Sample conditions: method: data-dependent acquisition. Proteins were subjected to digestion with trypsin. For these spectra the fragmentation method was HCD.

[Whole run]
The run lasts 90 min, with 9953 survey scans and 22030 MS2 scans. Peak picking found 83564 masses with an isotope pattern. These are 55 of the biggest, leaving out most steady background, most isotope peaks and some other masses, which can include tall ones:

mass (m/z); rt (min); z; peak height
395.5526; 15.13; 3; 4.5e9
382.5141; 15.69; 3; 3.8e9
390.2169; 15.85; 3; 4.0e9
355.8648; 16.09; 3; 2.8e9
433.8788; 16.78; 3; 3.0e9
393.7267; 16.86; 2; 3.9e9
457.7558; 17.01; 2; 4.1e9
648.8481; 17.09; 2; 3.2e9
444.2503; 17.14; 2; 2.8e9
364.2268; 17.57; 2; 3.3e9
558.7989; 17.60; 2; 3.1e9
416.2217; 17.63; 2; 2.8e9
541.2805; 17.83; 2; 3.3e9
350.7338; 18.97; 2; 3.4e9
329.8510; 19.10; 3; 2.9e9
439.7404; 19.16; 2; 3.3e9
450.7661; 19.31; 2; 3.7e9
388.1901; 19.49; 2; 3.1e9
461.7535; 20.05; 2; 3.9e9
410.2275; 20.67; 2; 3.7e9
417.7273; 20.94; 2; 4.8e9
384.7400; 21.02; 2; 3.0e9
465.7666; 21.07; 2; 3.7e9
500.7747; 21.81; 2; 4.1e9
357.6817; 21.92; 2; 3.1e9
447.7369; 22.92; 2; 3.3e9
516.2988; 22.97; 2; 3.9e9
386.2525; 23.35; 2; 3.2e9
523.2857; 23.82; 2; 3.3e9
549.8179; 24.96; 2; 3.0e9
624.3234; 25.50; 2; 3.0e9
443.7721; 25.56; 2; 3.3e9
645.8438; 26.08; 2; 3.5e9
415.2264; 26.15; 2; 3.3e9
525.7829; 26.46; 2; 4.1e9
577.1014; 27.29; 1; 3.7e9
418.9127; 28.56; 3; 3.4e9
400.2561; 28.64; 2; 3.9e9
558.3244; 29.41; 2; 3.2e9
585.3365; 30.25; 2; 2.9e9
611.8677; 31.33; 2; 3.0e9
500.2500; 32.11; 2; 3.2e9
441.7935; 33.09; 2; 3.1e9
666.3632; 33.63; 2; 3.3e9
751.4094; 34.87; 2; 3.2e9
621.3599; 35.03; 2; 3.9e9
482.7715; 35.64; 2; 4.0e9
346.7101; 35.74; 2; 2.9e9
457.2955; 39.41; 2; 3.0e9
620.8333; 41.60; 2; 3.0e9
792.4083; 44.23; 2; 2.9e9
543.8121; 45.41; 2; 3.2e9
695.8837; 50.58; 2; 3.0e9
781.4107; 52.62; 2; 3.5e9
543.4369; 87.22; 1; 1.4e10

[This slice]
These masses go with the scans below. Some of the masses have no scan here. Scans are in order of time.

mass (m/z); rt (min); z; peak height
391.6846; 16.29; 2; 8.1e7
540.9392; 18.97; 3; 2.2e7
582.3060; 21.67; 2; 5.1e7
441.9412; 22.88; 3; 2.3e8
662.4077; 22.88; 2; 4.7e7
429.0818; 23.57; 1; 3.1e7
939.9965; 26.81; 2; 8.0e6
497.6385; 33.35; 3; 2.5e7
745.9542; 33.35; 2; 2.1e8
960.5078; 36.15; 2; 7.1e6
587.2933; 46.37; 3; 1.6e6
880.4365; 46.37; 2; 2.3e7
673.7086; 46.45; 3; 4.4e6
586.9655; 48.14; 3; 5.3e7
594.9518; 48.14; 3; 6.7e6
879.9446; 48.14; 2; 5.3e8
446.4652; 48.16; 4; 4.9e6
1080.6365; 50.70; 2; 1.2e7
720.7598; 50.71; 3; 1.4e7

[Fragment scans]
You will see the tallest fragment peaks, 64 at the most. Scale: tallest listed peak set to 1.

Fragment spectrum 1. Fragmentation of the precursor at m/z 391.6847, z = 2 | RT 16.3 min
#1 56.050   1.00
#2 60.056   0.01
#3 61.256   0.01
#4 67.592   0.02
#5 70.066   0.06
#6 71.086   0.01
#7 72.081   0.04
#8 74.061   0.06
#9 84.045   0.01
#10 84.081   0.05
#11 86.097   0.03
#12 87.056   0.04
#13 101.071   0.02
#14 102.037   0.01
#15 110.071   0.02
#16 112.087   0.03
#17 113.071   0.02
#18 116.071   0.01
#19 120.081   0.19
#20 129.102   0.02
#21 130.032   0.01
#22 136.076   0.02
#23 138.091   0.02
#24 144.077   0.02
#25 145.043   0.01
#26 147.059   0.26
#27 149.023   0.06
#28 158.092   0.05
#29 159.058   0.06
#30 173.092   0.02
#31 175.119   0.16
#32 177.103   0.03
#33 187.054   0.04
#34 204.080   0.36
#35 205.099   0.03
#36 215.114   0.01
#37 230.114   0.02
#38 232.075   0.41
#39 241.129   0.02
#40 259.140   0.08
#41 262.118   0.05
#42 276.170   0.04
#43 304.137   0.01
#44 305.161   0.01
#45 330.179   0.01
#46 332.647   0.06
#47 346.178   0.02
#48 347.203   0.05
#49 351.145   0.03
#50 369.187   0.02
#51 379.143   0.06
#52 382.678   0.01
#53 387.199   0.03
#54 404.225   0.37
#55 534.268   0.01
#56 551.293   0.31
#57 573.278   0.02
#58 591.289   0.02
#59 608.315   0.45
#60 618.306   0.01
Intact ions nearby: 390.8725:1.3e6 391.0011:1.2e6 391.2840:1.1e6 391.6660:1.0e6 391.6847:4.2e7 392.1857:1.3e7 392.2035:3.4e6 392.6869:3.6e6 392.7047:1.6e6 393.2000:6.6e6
Annotation:
- 175.119: y(1)
- 347.203: y(3)
- 404.225: y(4)
- 551.293: y(5)
- 608.315: y(6)
- 232.075: b(2)
- 379.143: b(3)
- 158.092: y(1)-NH3
- 259.140: y(2)-NH3
- 330.179: y(3)-NH3
- 387.199: y(4)-NH3
- 534.268: y(5)-NH3
- 591.289: y(6)-NH3
- 147.059: a(1)
- 204.080: a(2)
- 351.145: a(3)
- 382.678: precursor-H2O^2+
- 173.092: int(AT)
- 177.103: int(GF-CO)
- 205.099: int(GF)
- 230.114: int(GAT)
- 262.118: int(GFG)
- 74.061: imm T
- 112.087: imm R-NH3
- 120.081: imm F
Assignment: (carb)-MGFGATR, probability 90%

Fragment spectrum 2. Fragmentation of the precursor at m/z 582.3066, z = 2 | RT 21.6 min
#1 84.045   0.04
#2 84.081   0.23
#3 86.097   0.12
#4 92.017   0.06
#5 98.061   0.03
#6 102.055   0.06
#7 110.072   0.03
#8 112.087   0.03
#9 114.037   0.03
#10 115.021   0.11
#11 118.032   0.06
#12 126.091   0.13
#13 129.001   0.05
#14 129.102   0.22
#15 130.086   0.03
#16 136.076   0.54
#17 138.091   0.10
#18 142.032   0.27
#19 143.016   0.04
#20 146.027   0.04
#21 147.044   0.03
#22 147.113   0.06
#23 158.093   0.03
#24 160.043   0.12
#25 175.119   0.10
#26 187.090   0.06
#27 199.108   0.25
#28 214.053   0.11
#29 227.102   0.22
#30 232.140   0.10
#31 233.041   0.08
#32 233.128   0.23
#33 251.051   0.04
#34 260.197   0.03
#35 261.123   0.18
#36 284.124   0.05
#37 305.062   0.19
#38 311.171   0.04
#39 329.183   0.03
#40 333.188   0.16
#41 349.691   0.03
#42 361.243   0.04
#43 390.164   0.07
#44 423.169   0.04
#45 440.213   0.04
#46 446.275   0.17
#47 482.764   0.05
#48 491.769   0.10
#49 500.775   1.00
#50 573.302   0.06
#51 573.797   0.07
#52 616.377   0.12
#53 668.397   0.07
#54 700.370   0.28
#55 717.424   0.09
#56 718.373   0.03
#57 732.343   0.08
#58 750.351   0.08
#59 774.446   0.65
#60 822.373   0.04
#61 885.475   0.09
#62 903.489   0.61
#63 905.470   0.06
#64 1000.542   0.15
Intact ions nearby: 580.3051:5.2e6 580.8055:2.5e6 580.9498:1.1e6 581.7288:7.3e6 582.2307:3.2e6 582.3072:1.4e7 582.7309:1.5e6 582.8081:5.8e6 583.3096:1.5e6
Annotation:
- 175.119: y(1)
- 232.140: y(2)
- 333.188: y(3)
- 446.275: y(4)
- 616.377: y(5)
- 717.424: y(6)
- 774.446: y(7)
- 903.489: y(8)
- 1000.542: y(9)
- 500.775: y(9)^2+
- 261.123: b(2)
- 390.164: b(3)
- 158.093: y(1)-NH3
- 885.475: y(8)-H2O
- 491.769: y(9)-H2O^2+
- 233.128: a(2)
- 573.302: precursor-H2O^2+
- 573.797: precursor-NH3^2+
- 199.108: int(PE-CO)
- 227.102: int(PE)
- 284.124: int(PEG)
- 311.171: int(GTK(ac)-H2O)
- 329.183: int(GTK(ac))
- 84.045: imm E-H2O
- 86.097: imm L/I
- 102.055: imm E
- 112.087: imm R-NH3
- 126.091: imm K(ac)-NH3
- 136.076: imm Y
Assignment: YPEGTK(ac)LTGR, probability 90%

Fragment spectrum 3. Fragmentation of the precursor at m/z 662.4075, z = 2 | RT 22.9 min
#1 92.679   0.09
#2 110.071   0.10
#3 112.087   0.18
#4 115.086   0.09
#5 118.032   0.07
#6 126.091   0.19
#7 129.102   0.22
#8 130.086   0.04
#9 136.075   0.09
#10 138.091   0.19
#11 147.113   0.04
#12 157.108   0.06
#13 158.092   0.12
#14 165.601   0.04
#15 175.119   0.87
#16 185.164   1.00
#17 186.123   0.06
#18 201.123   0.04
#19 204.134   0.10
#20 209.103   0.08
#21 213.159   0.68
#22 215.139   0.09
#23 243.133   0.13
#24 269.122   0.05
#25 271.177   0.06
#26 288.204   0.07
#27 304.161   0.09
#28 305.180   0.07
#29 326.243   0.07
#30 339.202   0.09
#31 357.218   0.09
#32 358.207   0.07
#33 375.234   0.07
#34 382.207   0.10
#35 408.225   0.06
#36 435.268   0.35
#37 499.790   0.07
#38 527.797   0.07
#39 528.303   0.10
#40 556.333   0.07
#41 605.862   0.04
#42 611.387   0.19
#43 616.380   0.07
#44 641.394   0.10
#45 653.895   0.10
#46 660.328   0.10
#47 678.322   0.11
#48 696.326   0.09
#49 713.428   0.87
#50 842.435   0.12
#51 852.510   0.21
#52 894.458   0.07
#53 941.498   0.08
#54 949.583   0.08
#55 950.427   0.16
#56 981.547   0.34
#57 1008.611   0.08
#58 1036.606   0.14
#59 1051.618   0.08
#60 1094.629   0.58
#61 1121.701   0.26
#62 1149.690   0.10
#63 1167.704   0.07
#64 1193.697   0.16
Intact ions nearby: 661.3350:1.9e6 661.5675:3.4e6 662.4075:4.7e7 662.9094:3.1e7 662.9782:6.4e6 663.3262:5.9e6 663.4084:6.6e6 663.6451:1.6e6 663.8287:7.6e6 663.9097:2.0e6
Annotation:
- 175.119: y(1)
- 288.204: y(2)
- 375.234: y(3)
- 616.380: y(5)
- 713.428: y(6)
- 357.218: y(6)^2+
- 435.268: y(7)^2+
- 499.790: y(8)^2+
- 556.333: y(9)^2+
- 605.862: y(10)^2+
- 213.159: b(2)
- 326.243: b(3)
- 611.387: b(5)
- 949.583: b(8)
- 1036.606: b(9)
- 1149.690: b(10)
- 157.108: y(1)-H2O
- 158.092: y(1)-NH3
- 271.177: y(2)-NH3
- 358.207: y(3)-NH3
- 852.510: y(7)-NH3
- 981.547: y(8)-NH3
- 1094.629: y(9)-NH3
- 1193.697: y(10)-NH3
- 185.164: a(2)
- 1121.701: a(10)
- 653.895: precursor-NH3^2+
- 201.123: int(SI)
- 215.139: int(IE-CO)
- 243.133: int(IE)
- 339.202: int(PAK(ac))
- 112.087: imm R-NH3
- 126.091: imm K(ac)-NH3
Assignment: IVIERPAK(ac)SIR, probability 90%

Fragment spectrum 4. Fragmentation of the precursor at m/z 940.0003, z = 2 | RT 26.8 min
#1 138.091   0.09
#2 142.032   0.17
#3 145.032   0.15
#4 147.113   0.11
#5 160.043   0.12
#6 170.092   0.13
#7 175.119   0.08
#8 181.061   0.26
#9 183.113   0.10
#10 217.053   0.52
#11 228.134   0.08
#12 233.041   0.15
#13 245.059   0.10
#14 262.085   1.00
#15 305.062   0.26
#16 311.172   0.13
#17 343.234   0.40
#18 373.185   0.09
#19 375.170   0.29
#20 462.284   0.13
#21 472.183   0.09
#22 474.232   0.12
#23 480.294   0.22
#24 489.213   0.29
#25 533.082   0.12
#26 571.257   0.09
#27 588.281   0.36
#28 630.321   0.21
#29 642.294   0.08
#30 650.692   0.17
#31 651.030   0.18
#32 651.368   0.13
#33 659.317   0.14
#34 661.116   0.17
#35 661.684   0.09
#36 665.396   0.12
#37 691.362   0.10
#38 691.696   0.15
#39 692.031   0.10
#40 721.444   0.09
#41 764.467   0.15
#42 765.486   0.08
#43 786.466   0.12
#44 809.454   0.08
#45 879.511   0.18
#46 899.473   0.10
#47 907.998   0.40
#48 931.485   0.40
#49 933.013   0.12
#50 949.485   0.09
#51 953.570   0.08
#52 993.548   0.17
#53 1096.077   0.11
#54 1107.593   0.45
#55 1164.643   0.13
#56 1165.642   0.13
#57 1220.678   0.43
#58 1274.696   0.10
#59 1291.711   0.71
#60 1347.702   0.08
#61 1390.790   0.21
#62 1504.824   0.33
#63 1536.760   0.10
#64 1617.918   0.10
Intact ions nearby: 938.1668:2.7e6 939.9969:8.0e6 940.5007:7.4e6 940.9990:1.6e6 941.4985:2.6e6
Annotation:
- 147.113: y(1)
- 343.234: y(3)
- 480.294: y(4)
- 721.444: y(6)
- 879.511: y(8)
- 993.548: y(9)
- 1107.593: y(10)
- 1220.678: y(11)
- 1291.711: y(12)
- 1390.790: y(13)
- 1504.824: y(14)
- 1617.918: y(15)
- 809.454: y(15)^2+
- 262.085: b(2)
- 375.170: b(3)
- 489.213: b(4)
- 588.281: b(5)
- 659.317: b(6)
- 1536.760: b(14)
- 462.284: y(4)-H2O
- 1274.696: y(12)-NH3
- 245.059: b(2)-NH3
- 311.172: b(3)-CH4SO
- 472.183: b(4)-NH3
- 571.257: b(5)-NH3
- 642.294: b(6)-NH3
- 907.998: precursor-CH4SO^2+
- 931.485: precursor-NH3^2+
- 228.134: int(IN)
Assignment: NM(ox)INVALNNGTLQHPVK, probability 99%

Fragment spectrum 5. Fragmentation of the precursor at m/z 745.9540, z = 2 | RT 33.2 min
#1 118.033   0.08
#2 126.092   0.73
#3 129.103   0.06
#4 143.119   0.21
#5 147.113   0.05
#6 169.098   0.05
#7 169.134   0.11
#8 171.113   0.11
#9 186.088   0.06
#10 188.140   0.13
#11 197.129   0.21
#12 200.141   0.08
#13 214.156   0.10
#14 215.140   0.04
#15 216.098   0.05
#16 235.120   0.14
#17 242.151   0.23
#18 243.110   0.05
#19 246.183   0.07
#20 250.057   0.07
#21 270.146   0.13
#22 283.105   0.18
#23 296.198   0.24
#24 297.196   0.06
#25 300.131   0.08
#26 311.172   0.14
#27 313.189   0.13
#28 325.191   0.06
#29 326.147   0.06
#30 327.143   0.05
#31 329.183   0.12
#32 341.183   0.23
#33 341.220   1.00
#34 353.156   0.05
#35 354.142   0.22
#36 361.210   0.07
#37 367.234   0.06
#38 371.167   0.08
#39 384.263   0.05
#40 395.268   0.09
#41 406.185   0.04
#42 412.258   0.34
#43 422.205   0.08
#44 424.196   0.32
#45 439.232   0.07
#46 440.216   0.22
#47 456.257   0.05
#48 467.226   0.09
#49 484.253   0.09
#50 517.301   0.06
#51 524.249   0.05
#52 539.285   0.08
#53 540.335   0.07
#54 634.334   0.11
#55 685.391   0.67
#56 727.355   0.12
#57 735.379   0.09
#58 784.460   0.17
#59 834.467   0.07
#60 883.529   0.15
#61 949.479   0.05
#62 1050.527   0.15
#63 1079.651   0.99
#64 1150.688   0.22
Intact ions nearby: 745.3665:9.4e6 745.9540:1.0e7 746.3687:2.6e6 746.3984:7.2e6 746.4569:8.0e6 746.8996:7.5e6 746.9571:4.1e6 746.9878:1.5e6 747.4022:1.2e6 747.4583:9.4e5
Annotation:
- 147.113: y(1)
- 246.183: y(2)
- 361.210: y(3)
- 517.301: y(5)
- 685.391: y(7)
- 784.460: y(8)
- 883.529: y(9)
- 1079.651: y(11)
- 540.335: y(11)^2+
- 1150.688: y(12)
- 171.113: b(2)
- 341.220: b(3)
- 412.258: b(4)
- 129.103: y(1)-H2O
- 143.119: a(2)
- 384.263: a(4)
- 169.098: int(AP)
- 169.134: int(PV-CO)
- 197.129: int(PV)
- 214.156: int(AK(ac)-CO)
- 242.151: int(AK(ac))
- 296.198: int(PVV)
- 313.189: int(AK(ac)A)
- 325.191: int(VPAG)
- 367.234: int(APVV)
- 395.268: int(PVVV)
- 440.216: int(PAGVD)
- 539.285: int(PAGVDV)
- 126.092: imm K(ac)-NH3
Assignment: VAK(ac)APVVVPAGVDVK, probability 90%

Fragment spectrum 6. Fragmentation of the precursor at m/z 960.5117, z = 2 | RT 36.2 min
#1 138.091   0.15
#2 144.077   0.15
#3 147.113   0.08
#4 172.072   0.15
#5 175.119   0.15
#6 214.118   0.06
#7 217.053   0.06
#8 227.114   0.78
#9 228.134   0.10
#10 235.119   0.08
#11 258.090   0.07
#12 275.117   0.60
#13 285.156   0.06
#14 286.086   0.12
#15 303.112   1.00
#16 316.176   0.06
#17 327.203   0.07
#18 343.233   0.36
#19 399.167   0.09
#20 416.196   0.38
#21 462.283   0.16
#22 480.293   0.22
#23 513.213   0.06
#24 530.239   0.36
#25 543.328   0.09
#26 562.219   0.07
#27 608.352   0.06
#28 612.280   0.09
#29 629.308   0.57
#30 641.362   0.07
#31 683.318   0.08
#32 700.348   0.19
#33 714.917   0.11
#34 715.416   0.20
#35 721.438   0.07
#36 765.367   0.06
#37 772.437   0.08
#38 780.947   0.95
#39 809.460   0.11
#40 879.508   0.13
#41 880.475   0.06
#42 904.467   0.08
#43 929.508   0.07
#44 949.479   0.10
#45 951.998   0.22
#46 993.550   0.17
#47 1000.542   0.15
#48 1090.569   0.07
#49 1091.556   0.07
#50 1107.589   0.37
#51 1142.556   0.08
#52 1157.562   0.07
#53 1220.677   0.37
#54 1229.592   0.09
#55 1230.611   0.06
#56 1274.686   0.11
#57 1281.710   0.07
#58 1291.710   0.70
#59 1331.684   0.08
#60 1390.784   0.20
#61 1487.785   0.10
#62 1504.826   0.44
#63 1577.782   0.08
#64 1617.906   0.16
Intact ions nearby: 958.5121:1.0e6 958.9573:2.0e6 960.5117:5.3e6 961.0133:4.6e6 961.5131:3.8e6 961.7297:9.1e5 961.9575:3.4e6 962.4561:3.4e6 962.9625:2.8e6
Compared with scan 4, this peptide measures about 41.02 Da heavier. Shared peaks include scan 4's y(9), y(10), y(11), y(12), y(13), y(14), y(15) and y(15)^2+. Shifted by that mass: that scan's b(2) to 303.112, b(3) to 416.196, b(4) to 530.239, b(5) to 629.308, b(6) to 700.348.
Annotation:
- 147.113: y(1)
- 343.233: y(3)
- 480.293: y(4)
- 608.352: y(5)
- 721.438: y(6)
- 879.508: y(8)
- 993.550: y(9)
- 1107.589: y(10)
- 1220.677: y(11)
- 1291.710: y(12)
- 1390.784: y(13)
- 1504.826: y(14)
- 1617.906: y(15)
- 809.460: y(15)^2+
- 172.072: b(1)
- 303.112: b(2)
- 416.196: b(3)
- 530.239: b(4)
- 629.308: b(5)
- 700.348: b(6)
- 1577.782: b(14)
- 462.283: y(4)-H2O
- 1090.569: y(10)-NH3
- 1274.686: y(12)-NH3
- 1487.785: y(14)-NH3
- 286.086: b(2)-NH3
- 399.167: b(3)-NH3
- 513.213: b(4)-NH3
- 612.280: b(5)-NH3
- 683.318: b(6)-NH3
- 144.077: a(1)
- 275.117: a(2)
- 951.998: precursor-NH3^2+
- 214.118: int(NV)
- 228.134: int(IN)
- 235.119: int(HP)
- 285.156: int(NVA)
- 327.203: int(INV)
Assignment: (cam)-NMINVALNNGTLQHPVK, probability 60% or NM(cam)INVALNNGTLQHPVK, probability 20% or another sequence or form, probability 20%
The peaks do not settle the modification site.

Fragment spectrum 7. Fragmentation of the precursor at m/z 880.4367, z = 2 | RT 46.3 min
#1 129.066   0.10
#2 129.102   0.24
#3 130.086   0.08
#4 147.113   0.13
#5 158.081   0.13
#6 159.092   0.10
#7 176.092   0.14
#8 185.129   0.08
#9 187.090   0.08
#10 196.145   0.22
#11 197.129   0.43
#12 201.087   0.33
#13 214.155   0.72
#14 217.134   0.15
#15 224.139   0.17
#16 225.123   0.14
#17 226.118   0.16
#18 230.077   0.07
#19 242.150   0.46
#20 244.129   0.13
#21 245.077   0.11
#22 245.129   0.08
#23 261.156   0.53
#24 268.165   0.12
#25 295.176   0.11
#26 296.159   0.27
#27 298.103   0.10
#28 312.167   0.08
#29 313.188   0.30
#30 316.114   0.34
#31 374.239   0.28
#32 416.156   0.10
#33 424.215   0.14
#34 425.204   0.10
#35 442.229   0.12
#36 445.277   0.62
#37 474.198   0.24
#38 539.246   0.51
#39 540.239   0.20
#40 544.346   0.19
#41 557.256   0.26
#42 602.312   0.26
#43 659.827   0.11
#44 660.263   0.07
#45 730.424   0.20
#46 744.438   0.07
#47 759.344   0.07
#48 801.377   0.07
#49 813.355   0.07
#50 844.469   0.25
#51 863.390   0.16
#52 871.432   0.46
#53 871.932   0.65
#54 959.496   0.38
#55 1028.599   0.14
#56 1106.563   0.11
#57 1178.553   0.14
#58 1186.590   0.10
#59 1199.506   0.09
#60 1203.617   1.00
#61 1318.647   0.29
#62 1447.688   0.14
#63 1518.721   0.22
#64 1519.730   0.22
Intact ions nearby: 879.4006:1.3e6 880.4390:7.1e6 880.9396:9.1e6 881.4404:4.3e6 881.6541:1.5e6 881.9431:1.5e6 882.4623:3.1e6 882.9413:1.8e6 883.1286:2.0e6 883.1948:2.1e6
Annotation:
- 147.113: y(1)
- 261.156: y(2)
- 374.239: y(3)
- 445.277: y(4)
- 544.346: y(5)
- 730.424: y(6)
- 844.469: y(7)
- 959.496: y(8)
- 1106.563: y(9)
- 1203.617: y(10)
- 602.312: y(10)^2+
- 1318.647: y(11)
- 659.827: y(11)^2+
- 1447.688: y(12)
- 1518.721: y(13)
- 242.150: b(2)
- 313.188: b(3)
- 442.229: b(4)
- 557.256: b(5)
- 801.377: b(7)
- 129.102: y(1)-H2O
- 130.086: y(1)-NH3
- 244.129: y(2)-NH3
- 1186.590: y(10)-NH3
- 224.139: b(2)-H2O
- 225.123: b(2)-NH3
- 295.176: b(3)-H2O
- 296.159: b(3)-NH3
- 424.215: b(4)-H2O
- 425.204: b(4)-NH3
- 539.246: b(5)-H2O
- 1199.506: b(10)-NH3
- 214.155: a(2)
- 871.432: precursor-H2O^2+
- 185.129: int(LA)
- 201.087: int(AE)
- 217.134: int(PF-CO)
- 230.077: int(N(deam)N)
- 245.077: int(ED)
- 245.129: int(PF)
- 298.103: int(AED-H2O)
- 316.114: int(AED)
- 416.156: int(N(deam)NW)
- 474.198: int(PFN(deam)N)
- 759.344: int(PFN(deam)NWV)
- 159.092: imm W
- 871.932: precursor-H2O^2+ isotope
- 1519.730: y(13) isotope
Assignment: QLAEDPFN(deam)NWVALNK, probability 95%

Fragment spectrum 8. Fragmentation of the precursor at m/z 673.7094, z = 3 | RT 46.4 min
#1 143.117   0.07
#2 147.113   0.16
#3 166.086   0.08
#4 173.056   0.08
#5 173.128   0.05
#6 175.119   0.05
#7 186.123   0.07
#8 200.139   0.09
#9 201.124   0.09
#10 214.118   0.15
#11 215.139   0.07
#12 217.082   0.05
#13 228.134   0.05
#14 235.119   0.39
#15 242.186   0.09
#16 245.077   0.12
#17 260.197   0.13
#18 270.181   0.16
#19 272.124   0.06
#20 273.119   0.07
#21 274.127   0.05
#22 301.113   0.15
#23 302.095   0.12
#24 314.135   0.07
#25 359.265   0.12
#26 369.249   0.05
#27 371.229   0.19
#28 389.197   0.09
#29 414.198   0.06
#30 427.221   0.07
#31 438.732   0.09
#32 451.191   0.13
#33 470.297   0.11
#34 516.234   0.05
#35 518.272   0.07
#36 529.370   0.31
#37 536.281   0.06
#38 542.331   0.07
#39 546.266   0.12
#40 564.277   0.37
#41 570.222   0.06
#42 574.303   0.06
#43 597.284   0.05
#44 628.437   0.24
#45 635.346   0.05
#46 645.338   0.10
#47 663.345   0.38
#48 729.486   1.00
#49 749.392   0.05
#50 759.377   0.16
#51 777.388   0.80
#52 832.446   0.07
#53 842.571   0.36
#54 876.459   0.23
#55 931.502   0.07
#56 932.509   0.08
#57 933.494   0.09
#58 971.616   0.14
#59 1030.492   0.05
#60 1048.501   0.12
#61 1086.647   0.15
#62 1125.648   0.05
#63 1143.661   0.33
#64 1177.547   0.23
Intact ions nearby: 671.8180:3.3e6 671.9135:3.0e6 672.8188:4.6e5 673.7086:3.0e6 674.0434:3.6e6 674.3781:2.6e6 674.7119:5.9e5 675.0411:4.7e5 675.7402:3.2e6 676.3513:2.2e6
Annotation:
- 147.113: y(1)
- 260.197: y(2)
- 359.265: y(3)
- 529.370: y(4)
- 628.437: y(5)
- 729.486: y(6)
- 842.571: y(7)
- 971.616: y(8)
- 1086.647: y(9)
- 1143.661: y(10)
- 235.119: b(2)
- 451.191: b(4)
- 564.277: b(5)
- 663.345: b(6)
- 777.388: b(7)
- 389.197: b(7)^2+
- 876.459: b(8)
- 438.732: b(8)^2+
- 1048.501: b(10)
- 1177.547: b(11)
- 242.186: y(2)-H2O
- 1125.648: y(10)-H2O
- 546.266: b(5)-H2O
- 645.338: b(6)-H2O
- 759.377: b(7)-H2O
- 1030.492: b(10)-H2O
- 536.281: a(5)
- 635.346: a(6)
- 749.392: a(7)
- 173.056: int(GD)
- 173.128: int(TV-CO)
- 186.123: int(VN-CO)
- 201.124: int(TV)
- 214.118: int(VN)
- 215.139: int(IT)
- 217.082: int(SE)
- 245.077: int(DE)
- 270.181: int(VK(ac))
- 272.124: int(VGD)
- 314.135: int(PSE)
- 369.249: int(VK(ac)V)
- 371.229: int(TVK(ac))
- 427.221: int(PSEI)
- 470.297: int(TVK(ac)V)
- 143.117: imm K(ac)
Assignment: HPSEIVNVGDEITVK(ac)VLK, probability 90%

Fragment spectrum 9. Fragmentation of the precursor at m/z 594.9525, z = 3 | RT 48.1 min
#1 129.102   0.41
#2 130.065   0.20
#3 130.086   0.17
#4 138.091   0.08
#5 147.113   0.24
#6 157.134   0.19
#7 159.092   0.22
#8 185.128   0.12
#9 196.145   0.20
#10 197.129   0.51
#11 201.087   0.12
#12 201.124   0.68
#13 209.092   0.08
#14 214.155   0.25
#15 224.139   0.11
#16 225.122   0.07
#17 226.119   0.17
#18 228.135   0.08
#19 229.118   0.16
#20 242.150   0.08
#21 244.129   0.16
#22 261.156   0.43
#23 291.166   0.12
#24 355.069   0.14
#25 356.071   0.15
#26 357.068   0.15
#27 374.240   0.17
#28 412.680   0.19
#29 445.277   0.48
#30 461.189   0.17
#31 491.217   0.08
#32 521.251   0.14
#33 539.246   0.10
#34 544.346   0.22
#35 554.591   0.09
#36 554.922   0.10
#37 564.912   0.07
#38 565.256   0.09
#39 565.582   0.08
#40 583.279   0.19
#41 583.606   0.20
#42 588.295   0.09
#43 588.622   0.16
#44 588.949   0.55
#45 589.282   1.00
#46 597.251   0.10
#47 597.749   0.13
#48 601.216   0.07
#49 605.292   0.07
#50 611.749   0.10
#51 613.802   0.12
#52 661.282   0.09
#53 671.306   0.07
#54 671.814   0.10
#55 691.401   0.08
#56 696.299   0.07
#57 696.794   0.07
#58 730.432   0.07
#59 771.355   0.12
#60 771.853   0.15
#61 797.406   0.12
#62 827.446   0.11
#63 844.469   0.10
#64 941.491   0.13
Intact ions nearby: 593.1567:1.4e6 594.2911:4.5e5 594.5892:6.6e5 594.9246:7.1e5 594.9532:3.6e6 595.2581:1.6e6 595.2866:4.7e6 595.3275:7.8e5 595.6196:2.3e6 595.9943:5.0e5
Relative to scan 7, the neutral mass is about 22.98 Da heavier. Recurring here: that scan's b(2), y(1), y(2), y(3), y(4), y(5), y(6) and y(7). Moved by the same mass, divided by the ion's charge: scan 7's y(11)^2+ to 671.306.
Annotation:
- 147.113: y(1)
- 261.156: y(2)
- 374.240: y(3)
- 445.277: y(4)
- 544.346: y(5)
- 730.432: y(6)
- 844.469: y(7)
- 671.306: y(11)^2+
- 771.355: y(13)^2+
- 242.150: b(2)
- 129.102: y(1)-H2O
- 130.086: y(1)-NH3
- 244.129: y(2)-NH3
- 827.446: y(7)-NH3
- 941.491: y(8)-NH3
- 224.139: b(2)-H2O
- 225.122: b(2)-NH3
- 214.155: a(2)
- 588.949: precursor-H2O^3+
- 157.134: int(LA-CO)
- 185.128: int(LA)
- 201.087: int(AE)
- 228.135: int(LN)
- 159.092: imm W
- 589.282: precursor-H2O^3+ isotope
- 771.853: y(13)^2+ isotope
Assignment: QLAEDPFNNWVALNK, carrying an aluminium ion in place of three protons (+23.958 Da) at an undetermined site, probability 90%

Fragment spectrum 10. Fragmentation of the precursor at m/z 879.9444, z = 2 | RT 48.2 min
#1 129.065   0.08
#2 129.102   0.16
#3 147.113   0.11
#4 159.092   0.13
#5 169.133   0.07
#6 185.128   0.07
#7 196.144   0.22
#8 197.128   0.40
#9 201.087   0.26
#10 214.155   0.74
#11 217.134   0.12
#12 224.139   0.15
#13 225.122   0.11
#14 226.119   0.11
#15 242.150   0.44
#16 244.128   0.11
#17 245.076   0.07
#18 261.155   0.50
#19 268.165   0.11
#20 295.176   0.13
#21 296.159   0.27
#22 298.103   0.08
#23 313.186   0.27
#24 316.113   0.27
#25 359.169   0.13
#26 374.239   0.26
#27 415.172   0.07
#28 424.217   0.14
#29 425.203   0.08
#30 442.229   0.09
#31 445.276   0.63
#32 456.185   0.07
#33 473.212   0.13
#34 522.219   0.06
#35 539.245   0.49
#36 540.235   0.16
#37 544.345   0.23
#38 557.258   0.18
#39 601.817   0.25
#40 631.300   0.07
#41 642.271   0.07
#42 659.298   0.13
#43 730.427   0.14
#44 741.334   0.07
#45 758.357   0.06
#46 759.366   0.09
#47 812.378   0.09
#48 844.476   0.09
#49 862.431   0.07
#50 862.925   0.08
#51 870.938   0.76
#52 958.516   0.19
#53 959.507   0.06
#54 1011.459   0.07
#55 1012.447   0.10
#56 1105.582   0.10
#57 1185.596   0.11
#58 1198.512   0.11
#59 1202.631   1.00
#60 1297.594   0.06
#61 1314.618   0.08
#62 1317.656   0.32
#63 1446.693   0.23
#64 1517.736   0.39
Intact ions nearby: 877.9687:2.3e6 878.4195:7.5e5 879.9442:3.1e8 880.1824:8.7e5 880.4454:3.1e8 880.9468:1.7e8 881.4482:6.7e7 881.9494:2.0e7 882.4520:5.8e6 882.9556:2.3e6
Compared with scan 7, the neutral mass is about 0.98 Da lighter. The peaks in common include scan 7's b(4), b(5), y(1), y(2), y(3), y(4), y(5) and y(6). Shifted by that mass, divided by the ion's charge: scan 7's y(8) to 958.516, y(9) to 1105.582, y(10) to 1202.631, y(10)^2+ to 601.817, y(11) to 1317.656.
Annotation:
- 147.113: y(1)
- 261.155: y(2)
- 374.239: y(3)
- 445.276: y(4)
- 544.345: y(5)
- 730.427: y(6)
- 958.516: y(8)
- 1105.582: y(9)
- 1202.631: y(10)
- 601.817: y(10)^2+
- 1317.656: y(11)
- 1446.693: y(12)
- 1517.736: y(13)
- 759.366: y(13)^2+
- 242.150: b(2)
- 313.186: b(3)
- 442.229: b(4)
- 557.258: b(5)
- 1314.618: b(11)
- 129.102: y(1)-H2O
- 244.128: y(2)-NH3
- 1185.596: y(10)-NH3
- 224.139: b(2)-H2O
- 225.122: b(2)-NH3
- 295.176: b(3)-H2O
- 296.159: b(3)-NH3
- 424.217: b(4)-H2O
- 425.203: b(4)-NH3
- 539.245: b(5)-H2O
- 1011.459: b(9)-H2O
- 1198.512: b(10)-NH3
- 1297.594: b(11)-NH3
- 214.155: a(2)
- 870.938: precursor-H2O^2+
- 185.128: int(LA)
- 201.087: int(AE)
- 245.076: int(ED)
- 298.103: int(AED-H2O)
- 316.113: int(AED)
- 359.169: int(PFN)
- 415.172: int(NNW)
- 473.212: int(PFNN)
- 659.298: int(PFNNW)
- 758.357: int(PFNNWV)
- 159.092: imm W
Assignment: QLAEDPFNNWVALNK, probability 99%

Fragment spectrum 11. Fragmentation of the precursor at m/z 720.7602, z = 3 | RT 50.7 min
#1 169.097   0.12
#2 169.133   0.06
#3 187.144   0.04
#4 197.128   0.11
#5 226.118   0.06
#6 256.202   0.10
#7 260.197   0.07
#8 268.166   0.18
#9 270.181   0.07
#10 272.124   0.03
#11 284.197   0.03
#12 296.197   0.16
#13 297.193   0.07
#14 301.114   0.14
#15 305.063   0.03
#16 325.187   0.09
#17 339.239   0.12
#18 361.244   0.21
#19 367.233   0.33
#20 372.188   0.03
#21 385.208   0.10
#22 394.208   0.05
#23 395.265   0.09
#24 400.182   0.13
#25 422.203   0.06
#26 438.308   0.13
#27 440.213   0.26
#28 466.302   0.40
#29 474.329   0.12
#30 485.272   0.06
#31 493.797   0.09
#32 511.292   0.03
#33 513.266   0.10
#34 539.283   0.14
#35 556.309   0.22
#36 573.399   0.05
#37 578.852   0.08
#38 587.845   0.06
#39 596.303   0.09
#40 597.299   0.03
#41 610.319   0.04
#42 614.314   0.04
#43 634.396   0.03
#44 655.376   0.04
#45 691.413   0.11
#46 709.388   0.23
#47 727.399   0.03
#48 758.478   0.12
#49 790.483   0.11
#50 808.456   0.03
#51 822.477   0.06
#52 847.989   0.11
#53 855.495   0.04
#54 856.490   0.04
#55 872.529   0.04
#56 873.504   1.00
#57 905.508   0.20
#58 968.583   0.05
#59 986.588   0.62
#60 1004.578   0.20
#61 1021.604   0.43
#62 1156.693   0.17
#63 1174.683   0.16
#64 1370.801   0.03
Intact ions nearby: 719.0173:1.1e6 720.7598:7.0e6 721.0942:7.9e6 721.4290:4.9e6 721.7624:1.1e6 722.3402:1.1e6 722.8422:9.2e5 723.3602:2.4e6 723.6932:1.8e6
Annotation:
- 260.197: y(2)
- 361.244: y(3)
- 474.329: y(4)
- 573.399: y(5)
- 758.478: y(7)
- 578.852: y(10)^2+
- 1370.801: y(12)
- 847.989: y(16)^2+
- 169.097: b(2)
- 268.166: b(3)
- 367.233: b(4)
- 466.302: b(5)
- 634.396: b(7)
- 691.413: b(8)
- 790.483: b(9)
- 905.508: b(10)
- 1004.578: b(11)
- 855.495: y(8)-NH3
- 968.583: y(9)-NH3
- 339.239: a(4)
- 438.308: a(5)
- 226.118: int(PAG)
- 272.124: int(GVD)
- 296.197: int(PVV)
- 325.187: int(VPAG)
- 395.265: int(PVVV)
- 440.213: int(PAGVD)
- 485.272: int(VDVK(carb))
- 539.283: int(PAGVDV)
Assignment: APVVVPAGVDVK(carb)INGQVITIK, probability 90%

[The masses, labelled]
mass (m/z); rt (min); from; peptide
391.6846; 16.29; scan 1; (carb)-MGFGATR
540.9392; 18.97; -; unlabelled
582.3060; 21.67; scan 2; YPEGTK(ac)LTGR
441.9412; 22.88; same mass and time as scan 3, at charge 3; IVIERPAK(ac)SIR
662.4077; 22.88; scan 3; IVIERPAK(ac)SIR
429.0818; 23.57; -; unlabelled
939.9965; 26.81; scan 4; NM(ox)INVALNNGTLQHPVK
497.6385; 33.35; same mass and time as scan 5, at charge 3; VAK(ac)APVVVPAGVDVK
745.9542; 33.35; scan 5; VAK(ac)APVVVPAGVDVK
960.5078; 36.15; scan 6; (cam)-NMINVALNNGTLQHPVK (uncertain)
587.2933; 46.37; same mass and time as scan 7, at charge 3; QLAEDPFN(deam)NWVALNK
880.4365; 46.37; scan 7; QLAEDPFN(deam)NWVALNK
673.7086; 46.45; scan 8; HPSEIVNVGDEITVK(ac)VLK
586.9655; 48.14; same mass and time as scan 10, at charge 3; QLAEDPFNNWVALNK
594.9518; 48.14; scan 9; QLAEDPFNNWVALNK, carrying an aluminium ion in place of three protons (+23.958 Da) at an undetermined site
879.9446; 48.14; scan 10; QLAEDPFNNWVALNK
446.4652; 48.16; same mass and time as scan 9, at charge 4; QLAEDPFNNWVALNK and an aluminium ion in place of three protons (+23.958 Da), position not fixed by the fragments
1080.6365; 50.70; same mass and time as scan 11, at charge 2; APVVVPAGVDVK(carb)INGQVITIK
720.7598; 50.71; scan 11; APVVVPAGVDVK(carb)INGQVITIK